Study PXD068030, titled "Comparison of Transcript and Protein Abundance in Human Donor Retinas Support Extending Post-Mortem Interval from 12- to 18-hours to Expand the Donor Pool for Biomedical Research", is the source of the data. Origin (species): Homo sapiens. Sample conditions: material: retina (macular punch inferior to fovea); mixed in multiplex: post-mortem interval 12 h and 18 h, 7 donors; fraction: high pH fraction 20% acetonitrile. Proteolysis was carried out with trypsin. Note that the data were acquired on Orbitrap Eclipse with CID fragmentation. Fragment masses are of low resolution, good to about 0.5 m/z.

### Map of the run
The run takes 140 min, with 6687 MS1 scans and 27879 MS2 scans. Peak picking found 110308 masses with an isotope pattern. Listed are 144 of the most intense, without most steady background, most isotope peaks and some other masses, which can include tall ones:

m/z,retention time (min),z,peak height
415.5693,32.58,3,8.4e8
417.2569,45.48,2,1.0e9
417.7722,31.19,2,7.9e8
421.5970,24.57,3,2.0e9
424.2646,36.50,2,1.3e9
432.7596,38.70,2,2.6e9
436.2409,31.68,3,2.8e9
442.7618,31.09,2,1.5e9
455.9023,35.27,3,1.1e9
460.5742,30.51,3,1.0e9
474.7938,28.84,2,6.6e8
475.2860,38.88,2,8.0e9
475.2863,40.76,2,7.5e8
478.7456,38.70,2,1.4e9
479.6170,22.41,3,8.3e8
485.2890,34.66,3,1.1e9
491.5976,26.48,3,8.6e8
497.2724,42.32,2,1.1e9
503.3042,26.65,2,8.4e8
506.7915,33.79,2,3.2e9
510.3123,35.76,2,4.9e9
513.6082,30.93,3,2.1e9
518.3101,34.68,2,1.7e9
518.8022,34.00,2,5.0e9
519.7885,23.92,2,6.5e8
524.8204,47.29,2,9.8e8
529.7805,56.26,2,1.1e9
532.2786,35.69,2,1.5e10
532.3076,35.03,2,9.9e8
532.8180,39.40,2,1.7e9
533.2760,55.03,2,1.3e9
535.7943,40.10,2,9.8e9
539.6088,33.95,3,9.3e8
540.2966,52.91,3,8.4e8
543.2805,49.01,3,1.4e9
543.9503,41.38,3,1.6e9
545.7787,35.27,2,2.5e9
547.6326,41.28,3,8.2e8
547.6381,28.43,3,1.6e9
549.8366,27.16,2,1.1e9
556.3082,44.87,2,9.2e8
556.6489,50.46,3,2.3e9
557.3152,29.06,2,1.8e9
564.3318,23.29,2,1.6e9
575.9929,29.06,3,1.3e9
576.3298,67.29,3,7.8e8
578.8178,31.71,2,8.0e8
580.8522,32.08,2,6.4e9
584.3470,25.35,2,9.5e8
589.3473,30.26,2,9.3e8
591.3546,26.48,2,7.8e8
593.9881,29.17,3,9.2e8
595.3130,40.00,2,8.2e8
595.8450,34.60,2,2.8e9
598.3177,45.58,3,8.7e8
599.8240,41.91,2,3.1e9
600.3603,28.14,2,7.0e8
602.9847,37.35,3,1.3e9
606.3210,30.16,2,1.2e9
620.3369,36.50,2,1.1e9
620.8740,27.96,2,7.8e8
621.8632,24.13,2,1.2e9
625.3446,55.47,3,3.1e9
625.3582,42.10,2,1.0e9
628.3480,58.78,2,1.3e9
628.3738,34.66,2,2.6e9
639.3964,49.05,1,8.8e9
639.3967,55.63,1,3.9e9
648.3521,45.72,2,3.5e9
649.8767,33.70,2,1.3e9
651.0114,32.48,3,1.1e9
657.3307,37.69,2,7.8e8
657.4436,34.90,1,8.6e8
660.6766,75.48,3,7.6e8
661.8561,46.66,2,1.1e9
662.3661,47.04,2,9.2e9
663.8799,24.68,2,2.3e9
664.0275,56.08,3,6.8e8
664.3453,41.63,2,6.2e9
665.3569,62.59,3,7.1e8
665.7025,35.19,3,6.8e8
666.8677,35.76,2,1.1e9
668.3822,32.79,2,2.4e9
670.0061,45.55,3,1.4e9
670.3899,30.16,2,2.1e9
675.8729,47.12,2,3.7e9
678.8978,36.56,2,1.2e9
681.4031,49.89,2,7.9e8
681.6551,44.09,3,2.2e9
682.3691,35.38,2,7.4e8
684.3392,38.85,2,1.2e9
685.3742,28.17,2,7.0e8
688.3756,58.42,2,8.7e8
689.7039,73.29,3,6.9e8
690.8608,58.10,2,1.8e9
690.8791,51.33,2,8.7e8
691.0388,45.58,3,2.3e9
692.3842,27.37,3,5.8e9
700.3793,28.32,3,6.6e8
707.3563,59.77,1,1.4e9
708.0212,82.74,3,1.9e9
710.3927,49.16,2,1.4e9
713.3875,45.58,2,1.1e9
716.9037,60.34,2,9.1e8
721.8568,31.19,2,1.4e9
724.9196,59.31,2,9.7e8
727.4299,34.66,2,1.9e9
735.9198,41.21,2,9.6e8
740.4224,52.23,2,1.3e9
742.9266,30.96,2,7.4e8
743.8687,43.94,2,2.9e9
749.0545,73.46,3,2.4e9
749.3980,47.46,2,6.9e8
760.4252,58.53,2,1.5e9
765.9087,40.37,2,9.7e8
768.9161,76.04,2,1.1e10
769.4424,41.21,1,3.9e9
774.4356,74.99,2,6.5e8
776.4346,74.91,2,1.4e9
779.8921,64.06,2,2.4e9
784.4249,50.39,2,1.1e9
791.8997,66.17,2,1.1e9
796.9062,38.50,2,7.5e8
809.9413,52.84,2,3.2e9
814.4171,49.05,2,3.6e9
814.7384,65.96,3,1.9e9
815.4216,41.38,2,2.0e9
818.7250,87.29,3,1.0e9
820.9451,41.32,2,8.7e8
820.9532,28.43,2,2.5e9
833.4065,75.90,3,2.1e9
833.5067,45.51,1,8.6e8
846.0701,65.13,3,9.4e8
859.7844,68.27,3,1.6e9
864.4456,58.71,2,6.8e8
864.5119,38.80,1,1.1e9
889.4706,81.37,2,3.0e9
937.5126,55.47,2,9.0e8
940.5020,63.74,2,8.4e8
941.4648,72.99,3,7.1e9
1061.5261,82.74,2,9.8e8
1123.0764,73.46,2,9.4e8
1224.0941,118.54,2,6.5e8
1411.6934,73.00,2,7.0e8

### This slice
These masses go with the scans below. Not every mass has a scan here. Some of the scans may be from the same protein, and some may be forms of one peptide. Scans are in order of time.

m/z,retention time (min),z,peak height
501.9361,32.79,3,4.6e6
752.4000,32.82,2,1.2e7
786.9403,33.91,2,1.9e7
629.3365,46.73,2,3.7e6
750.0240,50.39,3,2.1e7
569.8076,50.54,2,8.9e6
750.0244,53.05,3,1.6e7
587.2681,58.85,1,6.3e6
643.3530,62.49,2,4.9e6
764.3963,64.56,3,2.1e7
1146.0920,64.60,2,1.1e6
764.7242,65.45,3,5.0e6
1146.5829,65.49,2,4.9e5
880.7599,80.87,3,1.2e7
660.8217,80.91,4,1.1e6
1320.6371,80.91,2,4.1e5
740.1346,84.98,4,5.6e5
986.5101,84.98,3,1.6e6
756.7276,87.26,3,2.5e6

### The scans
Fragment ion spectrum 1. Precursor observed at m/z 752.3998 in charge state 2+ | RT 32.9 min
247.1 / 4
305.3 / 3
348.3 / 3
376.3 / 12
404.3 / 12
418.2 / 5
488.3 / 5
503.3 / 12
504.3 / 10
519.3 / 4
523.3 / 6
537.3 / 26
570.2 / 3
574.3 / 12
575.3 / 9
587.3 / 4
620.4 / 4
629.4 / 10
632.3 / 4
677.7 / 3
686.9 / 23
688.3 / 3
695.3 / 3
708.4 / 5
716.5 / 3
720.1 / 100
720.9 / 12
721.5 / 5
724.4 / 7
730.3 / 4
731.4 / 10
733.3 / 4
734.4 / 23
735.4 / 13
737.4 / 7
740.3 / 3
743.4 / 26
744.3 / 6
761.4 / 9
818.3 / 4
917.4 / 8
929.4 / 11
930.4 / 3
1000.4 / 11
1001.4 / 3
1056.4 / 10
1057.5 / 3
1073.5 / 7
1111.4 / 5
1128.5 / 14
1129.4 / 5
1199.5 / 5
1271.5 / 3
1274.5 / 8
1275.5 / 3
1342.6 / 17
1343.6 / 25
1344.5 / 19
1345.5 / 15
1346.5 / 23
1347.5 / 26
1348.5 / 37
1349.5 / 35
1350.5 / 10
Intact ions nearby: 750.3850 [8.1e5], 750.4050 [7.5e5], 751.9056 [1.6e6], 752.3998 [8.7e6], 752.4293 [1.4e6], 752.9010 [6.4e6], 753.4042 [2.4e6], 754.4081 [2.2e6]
Possible sequences:
#1 (tmtpro)-AQAGEGVRPSPM [0.99]
Explained peaks: 247.1 y2, 348.3 a1, 376.3 b1, 504.3 b2, 537.3 b8^2, 570.2 y5-NH3, 575.3 b3, 587.3 y5, 629.4 b10^2, 632.3 b4, 733.3 a5, 743.4 y7 or b5-H2O, 761.4 b5, 818.3 b6, 917.4 b7, 929.4 y9, 930.4 y9 13C, 1000.4 y10, 1001.4 y10 13C, 1056.4 b8-NH3, 1057.5 b8-NH3 13C, 1073.5 b8, 1111.4 y11-NH3, 1128.5 y11, 1129.4 y11 13C

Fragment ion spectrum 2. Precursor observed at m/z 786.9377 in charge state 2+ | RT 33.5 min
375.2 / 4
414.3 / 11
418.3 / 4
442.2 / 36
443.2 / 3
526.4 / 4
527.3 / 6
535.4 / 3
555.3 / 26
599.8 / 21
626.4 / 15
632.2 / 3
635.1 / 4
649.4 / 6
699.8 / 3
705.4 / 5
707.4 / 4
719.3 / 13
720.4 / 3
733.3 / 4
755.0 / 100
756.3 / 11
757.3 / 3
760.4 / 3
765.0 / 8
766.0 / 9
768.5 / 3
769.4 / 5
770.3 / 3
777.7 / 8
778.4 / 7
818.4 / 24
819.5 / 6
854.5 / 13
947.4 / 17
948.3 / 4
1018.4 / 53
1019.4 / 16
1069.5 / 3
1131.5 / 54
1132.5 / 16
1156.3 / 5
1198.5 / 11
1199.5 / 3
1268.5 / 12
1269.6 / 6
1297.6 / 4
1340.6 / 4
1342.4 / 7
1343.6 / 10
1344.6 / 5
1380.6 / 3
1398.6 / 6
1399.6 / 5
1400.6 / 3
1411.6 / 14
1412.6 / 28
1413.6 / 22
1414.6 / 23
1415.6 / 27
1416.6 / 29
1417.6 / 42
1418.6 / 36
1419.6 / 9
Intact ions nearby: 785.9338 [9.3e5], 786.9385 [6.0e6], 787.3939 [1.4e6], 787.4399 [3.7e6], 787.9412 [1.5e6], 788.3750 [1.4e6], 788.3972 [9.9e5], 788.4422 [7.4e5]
Possible sequences:
#1 (tmtpro)-HIAEVSQEVTR [0.99]
Explained peaks: 375.2 y3, 414.3 a1, 442.2 b1, 443.2 b1 13C, 527.3 a2, 555.3 b2, 599.8 b8^2, 626.4 b3, 632.2 y5, 719.3 y6, 720.4 y6 13C, 777.7 prec-H2O^2, 818.4 y7, 819.5 y7 13C, 854.5 b5, 947.4 y8, 948.3 y8 13C, 1018.4 y9, 1019.4 y9 13C, 1069.5 b7, 1131.5 y10, 1132.5 y10 13C, 1198.5 b8, 1199.5 b8 13C, 1297.6 b9, 1380.6 b10-H2O, 1398.6 b10, 1399.6 b10 13C

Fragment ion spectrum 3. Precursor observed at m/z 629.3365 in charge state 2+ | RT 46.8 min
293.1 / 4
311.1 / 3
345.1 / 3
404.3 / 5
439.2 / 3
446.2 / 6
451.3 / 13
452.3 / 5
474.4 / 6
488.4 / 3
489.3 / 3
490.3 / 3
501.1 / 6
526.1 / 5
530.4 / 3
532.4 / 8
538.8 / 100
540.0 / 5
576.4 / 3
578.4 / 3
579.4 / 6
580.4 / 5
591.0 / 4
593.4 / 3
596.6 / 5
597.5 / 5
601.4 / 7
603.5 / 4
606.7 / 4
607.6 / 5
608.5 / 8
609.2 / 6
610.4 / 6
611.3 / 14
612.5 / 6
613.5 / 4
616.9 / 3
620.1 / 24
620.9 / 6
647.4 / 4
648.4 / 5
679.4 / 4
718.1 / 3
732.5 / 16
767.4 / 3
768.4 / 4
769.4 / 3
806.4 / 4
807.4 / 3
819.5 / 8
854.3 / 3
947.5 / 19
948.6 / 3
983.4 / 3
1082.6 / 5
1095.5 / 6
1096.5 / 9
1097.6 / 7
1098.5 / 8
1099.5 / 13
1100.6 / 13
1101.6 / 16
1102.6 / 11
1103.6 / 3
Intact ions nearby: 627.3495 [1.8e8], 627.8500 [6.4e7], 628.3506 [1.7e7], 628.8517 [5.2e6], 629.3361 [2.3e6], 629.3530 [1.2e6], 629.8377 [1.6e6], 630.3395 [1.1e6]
Possible sequences:
#1 (tmtpro)-VQVTSQEY [0.98]
Explained peaks: 293.1 y2-H2O, 311.1 y2, 404.3 b1, 439.2 y3, 526.1 y4, 532.4 b2, 603.5 a3, 609.2 y5-H2O, 620.1 prec-H2O^2, 732.5 b4, 819.5 b5, 854.3 y7, 947.5 b6, 948.6 b6 13C

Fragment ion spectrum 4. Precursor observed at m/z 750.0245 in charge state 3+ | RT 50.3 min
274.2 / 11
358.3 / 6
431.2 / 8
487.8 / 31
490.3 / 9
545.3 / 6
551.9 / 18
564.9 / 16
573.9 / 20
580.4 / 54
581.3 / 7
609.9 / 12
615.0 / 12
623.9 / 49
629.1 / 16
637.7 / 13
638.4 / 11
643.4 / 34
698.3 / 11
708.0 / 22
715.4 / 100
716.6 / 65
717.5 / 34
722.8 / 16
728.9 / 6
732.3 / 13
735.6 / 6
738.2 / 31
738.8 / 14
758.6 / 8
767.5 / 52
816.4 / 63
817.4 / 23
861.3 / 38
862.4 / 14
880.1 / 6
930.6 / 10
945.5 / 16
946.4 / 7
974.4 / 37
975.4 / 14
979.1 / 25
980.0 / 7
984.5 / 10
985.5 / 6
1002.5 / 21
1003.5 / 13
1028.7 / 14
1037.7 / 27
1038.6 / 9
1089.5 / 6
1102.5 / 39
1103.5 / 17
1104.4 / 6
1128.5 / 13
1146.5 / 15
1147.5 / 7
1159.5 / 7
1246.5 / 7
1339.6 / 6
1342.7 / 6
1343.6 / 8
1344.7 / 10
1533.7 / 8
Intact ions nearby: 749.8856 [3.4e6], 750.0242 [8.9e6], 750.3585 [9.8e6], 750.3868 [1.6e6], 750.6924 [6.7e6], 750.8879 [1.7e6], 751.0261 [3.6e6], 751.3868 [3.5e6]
Possible sequences:
#1 (tmtpro)-MM(ox)DYLQGSGETPQTDVR [0.50]
#2 (tmtpro)-M(ox)MDYLQGSGETPQTDVR [0.45]
Localization is not certain.
Explained peaks (first sequence): 274.2 y2, 358.3 y6^2, 431.2 b4^2, 487.8 b5^2, 490.3 y4, 545.3 y10^2, 551.9 b6^2, 564.9 y11-H2O^2, 573.9 y11^2, 580.4 b7^2, 615.0 b8-H2O^2, 623.9 b8^2, 637.7 y12^2, 643.4 b9-H2O^2, 698.3 b3, 708.0 b10-H2O^2, 715.4 y6, 758.6 b11-H2O^2, 767.5 b11^2, 816.4 y7, 817.4 y7 13C, 861.3 b4, 862.4 b4 13C, 880.1 b13^2, 930.6 b14^2, 945.5 y8, 974.4 b5, 975.4 b5 13C, 979.1 b15-H2O^2, 984.5 y9-H2O, 1002.5 y9, 1003.5 y9 13C, 1028.7 b16-H2O^2, 1037.7 b16^2, 1089.5 y10, 1102.5 b6, 1103.5 b6 13C, 1128.5 y11-H2O, 1146.5 y11, 1147.5 y11 13C, 1159.5 b7, 1246.5 b8, 1533.7 b11

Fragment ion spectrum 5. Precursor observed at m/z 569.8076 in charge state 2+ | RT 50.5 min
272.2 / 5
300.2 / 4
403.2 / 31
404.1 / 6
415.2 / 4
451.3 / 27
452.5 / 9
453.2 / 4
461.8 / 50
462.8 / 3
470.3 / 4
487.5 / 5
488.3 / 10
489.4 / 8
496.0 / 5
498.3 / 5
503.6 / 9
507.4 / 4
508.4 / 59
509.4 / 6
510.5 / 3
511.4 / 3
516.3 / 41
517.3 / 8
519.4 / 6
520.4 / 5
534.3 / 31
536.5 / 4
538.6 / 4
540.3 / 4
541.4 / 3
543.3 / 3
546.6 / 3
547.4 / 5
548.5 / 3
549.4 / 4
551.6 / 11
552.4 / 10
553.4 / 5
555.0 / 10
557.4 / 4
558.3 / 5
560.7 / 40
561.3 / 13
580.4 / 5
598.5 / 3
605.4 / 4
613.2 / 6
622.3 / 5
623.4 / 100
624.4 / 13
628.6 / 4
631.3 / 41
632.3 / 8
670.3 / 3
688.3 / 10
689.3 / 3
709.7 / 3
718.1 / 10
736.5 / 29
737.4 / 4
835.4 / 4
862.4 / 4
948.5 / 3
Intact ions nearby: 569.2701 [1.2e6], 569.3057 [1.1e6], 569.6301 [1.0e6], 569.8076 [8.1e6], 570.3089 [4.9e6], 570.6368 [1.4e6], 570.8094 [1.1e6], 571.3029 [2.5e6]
Possible sequences:
#1 TDWLDGK(tmtpro) [0.99]
Explained peaks: 403.2 b3, 404.1 b3 13C, 451.3 y1, 452.5 y1 13C, 461.8 y5^2, 488.3 a4, 498.3 b4-H2O, 508.4 y2, 509.4 y2 13C, 516.3 b4, 517.3 b4 13C, 560.7 prec-H2O^2, 605.4 y3-H2O, 613.2 b5-H2O, 623.4 y3, 624.4 y3 13C, 631.3 b5, 632.3 b5 13C, 670.3 b6-H2O, 688.3 b6, 689.3 b6 13C, 736.5 y4, 737.4 y4 13C

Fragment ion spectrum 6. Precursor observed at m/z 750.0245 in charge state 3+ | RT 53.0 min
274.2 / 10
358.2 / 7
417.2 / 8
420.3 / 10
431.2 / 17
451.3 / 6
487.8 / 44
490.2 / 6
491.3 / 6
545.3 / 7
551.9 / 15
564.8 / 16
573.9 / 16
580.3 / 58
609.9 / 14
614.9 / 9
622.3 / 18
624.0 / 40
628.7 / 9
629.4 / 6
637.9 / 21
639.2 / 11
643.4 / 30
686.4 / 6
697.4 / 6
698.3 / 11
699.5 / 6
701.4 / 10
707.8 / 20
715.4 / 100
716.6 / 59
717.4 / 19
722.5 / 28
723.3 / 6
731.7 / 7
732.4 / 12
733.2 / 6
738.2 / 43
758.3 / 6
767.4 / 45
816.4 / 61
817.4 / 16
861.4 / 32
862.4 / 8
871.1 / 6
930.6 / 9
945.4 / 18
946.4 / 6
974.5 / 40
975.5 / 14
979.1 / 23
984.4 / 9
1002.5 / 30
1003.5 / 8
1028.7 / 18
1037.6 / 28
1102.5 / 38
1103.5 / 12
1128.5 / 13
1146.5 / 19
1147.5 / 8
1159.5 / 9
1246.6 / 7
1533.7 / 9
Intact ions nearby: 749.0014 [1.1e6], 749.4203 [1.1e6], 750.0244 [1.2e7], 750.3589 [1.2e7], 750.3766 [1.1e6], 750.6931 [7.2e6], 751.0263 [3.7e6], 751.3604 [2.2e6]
Possible sequences:
#1 (tmtpro)-M(ox)MDYLQGSGETPQTDVR [0.50]
#2 (tmtpro)-MM(ox)DYLQGSGETPQTDVR [0.50]
Localization is not certain.
Explained peaks (first sequence): 274.2 y2, 358.2 y6^2, 431.2 b4^2, 487.8 b5^2, 490.2 y4, 545.3 y10^2, 551.9 b6^2, 564.8 y11-H2O^2, 573.9 y11^2, 580.3 b7^2, 614.9 b8-H2O^2, 624.0 b8^2, 637.9 y12^2, 643.4 b9-H2O^2, 697.4 y6-H2O, 698.3 b3, 699.5 b3 13C, 707.8 b10-H2O^2, 715.4 y6, 716.6 y6 13C, 758.3 b11-H2O^2, 767.4 b11^2, 816.4 y7, 817.4 y7 13C, 861.4 b4, 862.4 b4 13C, 871.1 b13-H2O^2, 930.6 b14^2, 945.4 y8, 946.4 y8 13C, 974.5 b5, 975.5 b5 13C, 979.1 b15-H2O^2, 984.4 y9-H2O, 1002.5 y9, 1003.5 y9 13C, 1028.7 b16-H2O^2, 1037.6 b16^2, 1102.5 b6, 1103.5 b6 13C, 1128.5 y11-H2O, 1146.5 y11, 1147.5 y11 13C, 1159.5 b7, 1246.6 b8, 1533.7 b11

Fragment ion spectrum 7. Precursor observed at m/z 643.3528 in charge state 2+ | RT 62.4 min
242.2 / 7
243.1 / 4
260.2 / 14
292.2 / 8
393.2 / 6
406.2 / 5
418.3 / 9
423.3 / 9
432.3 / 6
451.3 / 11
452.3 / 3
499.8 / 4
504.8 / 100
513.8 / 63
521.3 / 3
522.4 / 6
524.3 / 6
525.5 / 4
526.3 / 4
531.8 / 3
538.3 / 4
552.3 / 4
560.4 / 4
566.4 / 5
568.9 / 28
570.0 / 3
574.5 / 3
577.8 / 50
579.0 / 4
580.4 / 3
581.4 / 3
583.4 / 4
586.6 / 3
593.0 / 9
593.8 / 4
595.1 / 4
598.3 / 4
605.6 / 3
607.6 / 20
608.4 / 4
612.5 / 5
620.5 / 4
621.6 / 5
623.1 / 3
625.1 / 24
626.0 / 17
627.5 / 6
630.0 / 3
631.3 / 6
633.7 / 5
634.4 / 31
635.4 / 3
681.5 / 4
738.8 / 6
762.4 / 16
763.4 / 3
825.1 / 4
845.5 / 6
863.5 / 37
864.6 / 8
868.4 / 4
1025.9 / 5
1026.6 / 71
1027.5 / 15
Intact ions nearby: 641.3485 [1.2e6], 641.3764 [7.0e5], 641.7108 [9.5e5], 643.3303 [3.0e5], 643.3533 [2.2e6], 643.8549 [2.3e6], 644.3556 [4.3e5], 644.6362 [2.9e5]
Possible sequences:
#1 (tmtpro)-ISEQTYQL [0.99]
Explained peaks: 242.2 y2-H2O, 260.2 y2, 406.2 y3-NH3, 418.3 b1, 423.3 y3, 524.3 y4, 762.4 b4, 845.5 b5-H2O, 863.5 b5, 864.6 b5 13C, 868.4 y7, 1026.6 b6, 1027.5 b6 13C

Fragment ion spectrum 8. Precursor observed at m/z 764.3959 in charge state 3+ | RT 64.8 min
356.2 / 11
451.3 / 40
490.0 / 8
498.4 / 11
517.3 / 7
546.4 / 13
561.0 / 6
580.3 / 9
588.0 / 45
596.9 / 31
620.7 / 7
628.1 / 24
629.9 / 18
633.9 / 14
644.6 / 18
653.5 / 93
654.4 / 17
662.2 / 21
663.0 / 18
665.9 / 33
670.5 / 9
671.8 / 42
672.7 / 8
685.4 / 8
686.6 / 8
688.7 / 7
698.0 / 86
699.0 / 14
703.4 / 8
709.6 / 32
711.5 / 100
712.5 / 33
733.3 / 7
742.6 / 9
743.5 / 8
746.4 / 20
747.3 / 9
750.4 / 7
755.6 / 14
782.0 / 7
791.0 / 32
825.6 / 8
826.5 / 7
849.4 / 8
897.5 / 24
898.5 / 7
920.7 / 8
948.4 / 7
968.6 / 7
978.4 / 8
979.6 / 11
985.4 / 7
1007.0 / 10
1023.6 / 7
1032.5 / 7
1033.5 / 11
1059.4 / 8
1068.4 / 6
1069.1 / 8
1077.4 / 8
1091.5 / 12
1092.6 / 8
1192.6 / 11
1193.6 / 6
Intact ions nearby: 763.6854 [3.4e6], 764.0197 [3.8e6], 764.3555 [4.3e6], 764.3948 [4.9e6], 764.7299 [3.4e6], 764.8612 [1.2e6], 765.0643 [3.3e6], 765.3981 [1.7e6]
Possible sequences:
#1 (tmtpro)-DENSVELTMAEGPYK(tmtpro) [0.99]
Explained peaks: 356.2 y3^2, 451.3 y1, 546.4 b7^2, 588.0 b8-H2O^2, 596.9 b8^2, 653.5 b9-H2O^2, 662.2 b9^2, 698.0 b10^2, 711.5 y3, 712.5 y3 13C, 733.3 b4-NH3, 782.0 b12-H2O^2, 791.0 b12^2, 849.4 b5, 897.5 y5, 898.5 y5 13C, 968.6 y6, 978.4 b6, 1091.5 b7, 1092.6 b7 13C, 1192.6 b8, 1193.6 b8 13C

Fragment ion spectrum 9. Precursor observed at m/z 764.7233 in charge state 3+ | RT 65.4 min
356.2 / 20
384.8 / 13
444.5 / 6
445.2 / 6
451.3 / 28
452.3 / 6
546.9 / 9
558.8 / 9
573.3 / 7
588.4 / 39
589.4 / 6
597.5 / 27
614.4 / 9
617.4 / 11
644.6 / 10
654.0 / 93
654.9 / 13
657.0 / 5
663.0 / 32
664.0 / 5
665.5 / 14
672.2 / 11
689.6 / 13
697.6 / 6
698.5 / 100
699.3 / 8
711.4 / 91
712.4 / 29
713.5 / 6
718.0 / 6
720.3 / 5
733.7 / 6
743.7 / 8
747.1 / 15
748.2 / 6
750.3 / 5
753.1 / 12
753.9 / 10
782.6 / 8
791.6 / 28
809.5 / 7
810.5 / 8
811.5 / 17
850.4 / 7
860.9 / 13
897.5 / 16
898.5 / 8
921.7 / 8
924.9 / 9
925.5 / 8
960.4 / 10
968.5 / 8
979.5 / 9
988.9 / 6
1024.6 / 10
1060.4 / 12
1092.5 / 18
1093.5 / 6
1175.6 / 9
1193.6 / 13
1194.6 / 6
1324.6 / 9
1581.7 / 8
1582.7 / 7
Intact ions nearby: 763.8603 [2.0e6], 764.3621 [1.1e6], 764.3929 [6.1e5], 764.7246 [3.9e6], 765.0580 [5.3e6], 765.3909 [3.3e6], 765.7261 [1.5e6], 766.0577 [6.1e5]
Against scan 8, this peptide measures about 0.98 Da heavier. The peaks in common include scan 8's y1, y3, y3^2, y5 and y6.
Possible sequences:
#1 (tmtpro)-DEN(deam)SVELTMAEGPYK(tmtpro) [0.95]
Explained peaks: 356.2 y3^2, 384.8 y4^2, 451.3 y1, 452.3 y1 13C, 546.9 b7^2, 588.4 b8-H2O^2, 597.5 b8^2, 614.4 y2, 654.0 b9-H2O^2, 663.0 b9^2, 689.6 b10-H2O^2, 698.5 b10^2, 711.4 y3, 712.4 y3 13C, 791.6 b12^2, 850.4 b5, 897.5 y5, 898.5 y5 13C, 921.7 b14^2, 968.5 y6, 979.5 b6, 1092.5 b7, 1093.5 b7 13C, 1193.6 b8, 1194.6 b8 13C, 1324.6 b9, 1581.7 b12, 1582.7 b12 13C

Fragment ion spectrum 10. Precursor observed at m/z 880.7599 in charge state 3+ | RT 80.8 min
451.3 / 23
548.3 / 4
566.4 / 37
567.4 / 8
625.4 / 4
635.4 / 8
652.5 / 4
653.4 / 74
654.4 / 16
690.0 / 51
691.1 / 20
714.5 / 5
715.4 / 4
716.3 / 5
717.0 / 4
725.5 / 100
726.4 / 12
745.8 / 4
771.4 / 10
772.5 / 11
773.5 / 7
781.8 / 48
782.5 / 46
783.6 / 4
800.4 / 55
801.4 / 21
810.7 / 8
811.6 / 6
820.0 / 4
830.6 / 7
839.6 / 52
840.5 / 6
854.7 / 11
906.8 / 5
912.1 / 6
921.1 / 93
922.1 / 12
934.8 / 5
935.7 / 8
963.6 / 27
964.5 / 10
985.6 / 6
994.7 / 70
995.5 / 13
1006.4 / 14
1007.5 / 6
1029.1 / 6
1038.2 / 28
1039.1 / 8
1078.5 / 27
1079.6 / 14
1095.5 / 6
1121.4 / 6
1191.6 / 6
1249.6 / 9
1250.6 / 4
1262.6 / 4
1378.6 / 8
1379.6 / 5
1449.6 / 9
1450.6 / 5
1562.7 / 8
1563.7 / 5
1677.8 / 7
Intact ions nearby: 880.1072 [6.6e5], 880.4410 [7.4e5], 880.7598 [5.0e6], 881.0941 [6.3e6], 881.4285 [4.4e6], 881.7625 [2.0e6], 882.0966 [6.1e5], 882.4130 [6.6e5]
Possible sequences:
#1 (tmtpro)-AEGEWEDQEALDYFSDK(tmtpro) [0.99]
Explained peaks: 451.3 y1, 548.3 y2-H2O, 566.4 y2, 567.4 y2 13C, 625.4 b8^2, 635.4 y3-H2O, 653.4 y3, 654.4 y3 13C, 690.0 b9^2, 716.3 b10-H2O^2, 725.5 b10^2, 781.8 b11^2, 800.4 y4, 801.4 y4 13C, 839.6 b12^2, 921.1 b13^2, 963.6 y5, 964.5 y5 13C, 985.6 b14-H2O^2, 994.7 b14^2, 1006.4 b6, 1007.5 b6 13C, 1029.1 b15-H2O^2, 1038.2 b15^2, 1078.5 y6, 1079.6 y6 13C, 1095.5 b16^2, 1121.4 b7, 1191.6 y7, 1249.6 b8, 1250.6 b8 13C, 1262.6 y8, 1378.6 b9, 1379.6 b9 13C, 1449.6 b10, 1450.6 b10 13C, 1562.7 b11, 1563.7 b11 13C, 1677.8 b12

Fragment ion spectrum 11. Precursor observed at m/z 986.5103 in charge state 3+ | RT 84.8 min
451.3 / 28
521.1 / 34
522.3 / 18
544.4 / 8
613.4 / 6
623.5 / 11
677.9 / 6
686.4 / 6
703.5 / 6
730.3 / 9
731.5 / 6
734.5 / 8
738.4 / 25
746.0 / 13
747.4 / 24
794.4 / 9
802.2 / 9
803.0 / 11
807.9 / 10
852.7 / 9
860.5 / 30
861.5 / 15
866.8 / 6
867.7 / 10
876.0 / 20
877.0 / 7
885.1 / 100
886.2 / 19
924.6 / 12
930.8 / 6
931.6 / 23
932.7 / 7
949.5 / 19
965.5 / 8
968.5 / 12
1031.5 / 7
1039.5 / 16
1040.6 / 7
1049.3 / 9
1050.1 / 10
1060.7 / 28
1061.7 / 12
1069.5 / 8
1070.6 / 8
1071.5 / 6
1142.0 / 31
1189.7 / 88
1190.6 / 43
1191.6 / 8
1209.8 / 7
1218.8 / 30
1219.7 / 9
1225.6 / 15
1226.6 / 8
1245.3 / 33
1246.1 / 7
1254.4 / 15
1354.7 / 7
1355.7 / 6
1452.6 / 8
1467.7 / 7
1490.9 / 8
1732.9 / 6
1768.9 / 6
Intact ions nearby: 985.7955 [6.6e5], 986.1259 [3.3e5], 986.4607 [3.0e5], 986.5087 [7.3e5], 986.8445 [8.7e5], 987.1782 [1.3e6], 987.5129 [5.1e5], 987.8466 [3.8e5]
Possible sequences:
#1 (tmtpro)-SELLLAEEPGFLEGEDGEDTAK(tmtpro) [0.99]
Explained peaks: 451.3 y1, 521.1 b2, 613.4 y9^2, 623.5 y3, 677.9 y10^2, 734.5 y11^2, 738.4 y4, 746.0 b11^2, 747.4 b4, 802.2 b12^2, 807.9 y12^2, 860.5 b5, 861.5 b5 13C, 876.0 y14-H2O^2, 885.1 y14^2, 924.6 y6, 931.6 b6, 932.7 b6 13C, 949.5 y15^2, 1039.5 y7, 1049.3 y17^2, 1060.7 b7, 1061.7 b7 13C, 1189.7 b8, 1190.6 b8 13C, 1209.8 b20-H2O^2, 1218.8 b20^2, 1225.6 y9, 1226.6 y9 13C, 1245.3 b21-H2O^2, 1254.4 b21^2, 1354.7 y10, 1355.7 y10 13C, 1467.7 y11, 1490.9 b11, 1732.9 b13, 1768.9 y14

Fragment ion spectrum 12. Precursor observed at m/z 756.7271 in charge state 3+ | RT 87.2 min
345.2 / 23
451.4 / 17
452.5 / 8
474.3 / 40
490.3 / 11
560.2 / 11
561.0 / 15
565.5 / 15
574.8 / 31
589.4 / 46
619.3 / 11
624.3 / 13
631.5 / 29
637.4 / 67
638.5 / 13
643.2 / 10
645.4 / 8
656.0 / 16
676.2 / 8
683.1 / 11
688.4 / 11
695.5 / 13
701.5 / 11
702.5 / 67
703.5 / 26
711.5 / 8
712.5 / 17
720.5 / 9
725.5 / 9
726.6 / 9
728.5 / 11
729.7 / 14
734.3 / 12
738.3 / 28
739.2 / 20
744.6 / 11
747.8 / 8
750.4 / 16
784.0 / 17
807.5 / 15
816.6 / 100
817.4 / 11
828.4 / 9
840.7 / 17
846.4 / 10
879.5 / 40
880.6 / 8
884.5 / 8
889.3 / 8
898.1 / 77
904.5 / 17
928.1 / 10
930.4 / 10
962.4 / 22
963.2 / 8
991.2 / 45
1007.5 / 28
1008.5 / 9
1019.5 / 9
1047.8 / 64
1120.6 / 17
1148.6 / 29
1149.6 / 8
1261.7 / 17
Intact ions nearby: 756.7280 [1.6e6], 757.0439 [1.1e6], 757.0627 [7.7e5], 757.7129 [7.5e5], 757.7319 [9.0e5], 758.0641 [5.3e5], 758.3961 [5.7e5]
Possible sequences:
#1 (tmtpro)-GQVLN(deam)SDELQELYEGLR [0.98]
Explained peaks: 345.2 y3, 474.3 y4, 490.3 b2, 561.0 y9^2, 574.8 b8^2, 589.4 b3, 631.5 b9^2, 637.4 y5, 638.5 y5 13C, 683.1 y11^2, 695.5 b10^2, 702.5 b4, 703.5 b4 13C, 726.6 y12^2, 750.4 y6, 784.0 y13^2, 807.5 b12-H2O^2, 816.6 b12^2, 840.7 y14^2, 879.5 y7, 880.6 y7 13C, 898.1 b13^2, 904.5 b6, 962.4 b14^2, 991.2 b15^2, 1007.5 y8, 1008.5 y8 13C, 1019.5 b7, 1047.8 b16^2, 1120.6 y9, 1148.6 b8, 1149.6 b8 13C, 1261.7 b9

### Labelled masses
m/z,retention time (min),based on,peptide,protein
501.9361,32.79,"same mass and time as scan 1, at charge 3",(tmtpro)-AQAGEGVRPSPM,PDXK
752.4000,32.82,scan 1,(tmtpro)-AQAGEGVRPSPM,PDXK
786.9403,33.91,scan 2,(tmtpro)-HIAEVSQEVTR,STXBP1
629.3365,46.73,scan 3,(tmtpro)-VQVTSQEY,CNTN1
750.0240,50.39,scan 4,(tmtpro)-MM(ox)DYLQGSGETPQTDVR (site uncertain),GANAB
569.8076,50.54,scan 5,TDWLDGK(tmtpro),PPIF (or a close relative)
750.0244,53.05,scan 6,(tmtpro)-M(ox)MDYLQGSGETPQTDVR (site uncertain),GANAB
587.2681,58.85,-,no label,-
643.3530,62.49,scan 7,(tmtpro)-ISEQTYQL,STXBP1
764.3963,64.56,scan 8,(tmtpro)-DENSVELTMAEGPYK(tmtpro),GANAB
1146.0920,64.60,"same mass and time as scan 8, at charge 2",(tmtpro)-DENSVELTMAEGPYK(tmtpro),GANAB
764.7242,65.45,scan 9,(tmtpro)-DEN(deam)SVELTMAEGPYK(tmtpro),GANAB
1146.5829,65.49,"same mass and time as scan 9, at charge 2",(tmtpro)-DEN(deam)SVELTMAEGPYK(tmtpro),GANAB
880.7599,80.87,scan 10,(tmtpro)-AEGEWEDQEALDYFSDK(tmtpro),BCLAF1
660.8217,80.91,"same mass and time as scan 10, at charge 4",(tmtpro)-AEGEWEDQEALDYFSDK(tmtpro),BCLAF1
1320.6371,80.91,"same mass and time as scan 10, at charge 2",(tmtpro)-AEGEWEDQEALDYFSDK(tmtpro),BCLAF1
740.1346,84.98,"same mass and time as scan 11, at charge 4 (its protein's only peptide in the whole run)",(tmtpro)-SELLLAEEPGFLEGEDGEDTAK(tmtpro),WDR46 (rests on one peptide)
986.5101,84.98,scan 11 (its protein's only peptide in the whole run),(tmtpro)-SELLLAEEPGFLEGEDGEDTAK(tmtpro),WDR46 (rests on one peptide)
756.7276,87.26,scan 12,(tmtpro)-GQVLN(deam)SDELQELYEGLR,PDXK

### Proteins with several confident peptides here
- Scans 1 and 12: 2 peptides of Pyridoxal kinase (PDXK, O00764). These scans cover residues 54-70 and 276-287 of its 312 residues.
- Scans 2 and 7: 2 peptides of Syntaxin-binding protein 1 (STXBP1, P61764). These scans cover residues 295-305 and 468-475 of its 594 residues.
- Scans 4, 6, 8 and 9: 2 peptides of Neutral alpha-glucosidase AB (GANAB, Q14697). These scans cover residues 134-148 and 338-354 of its 944 residues.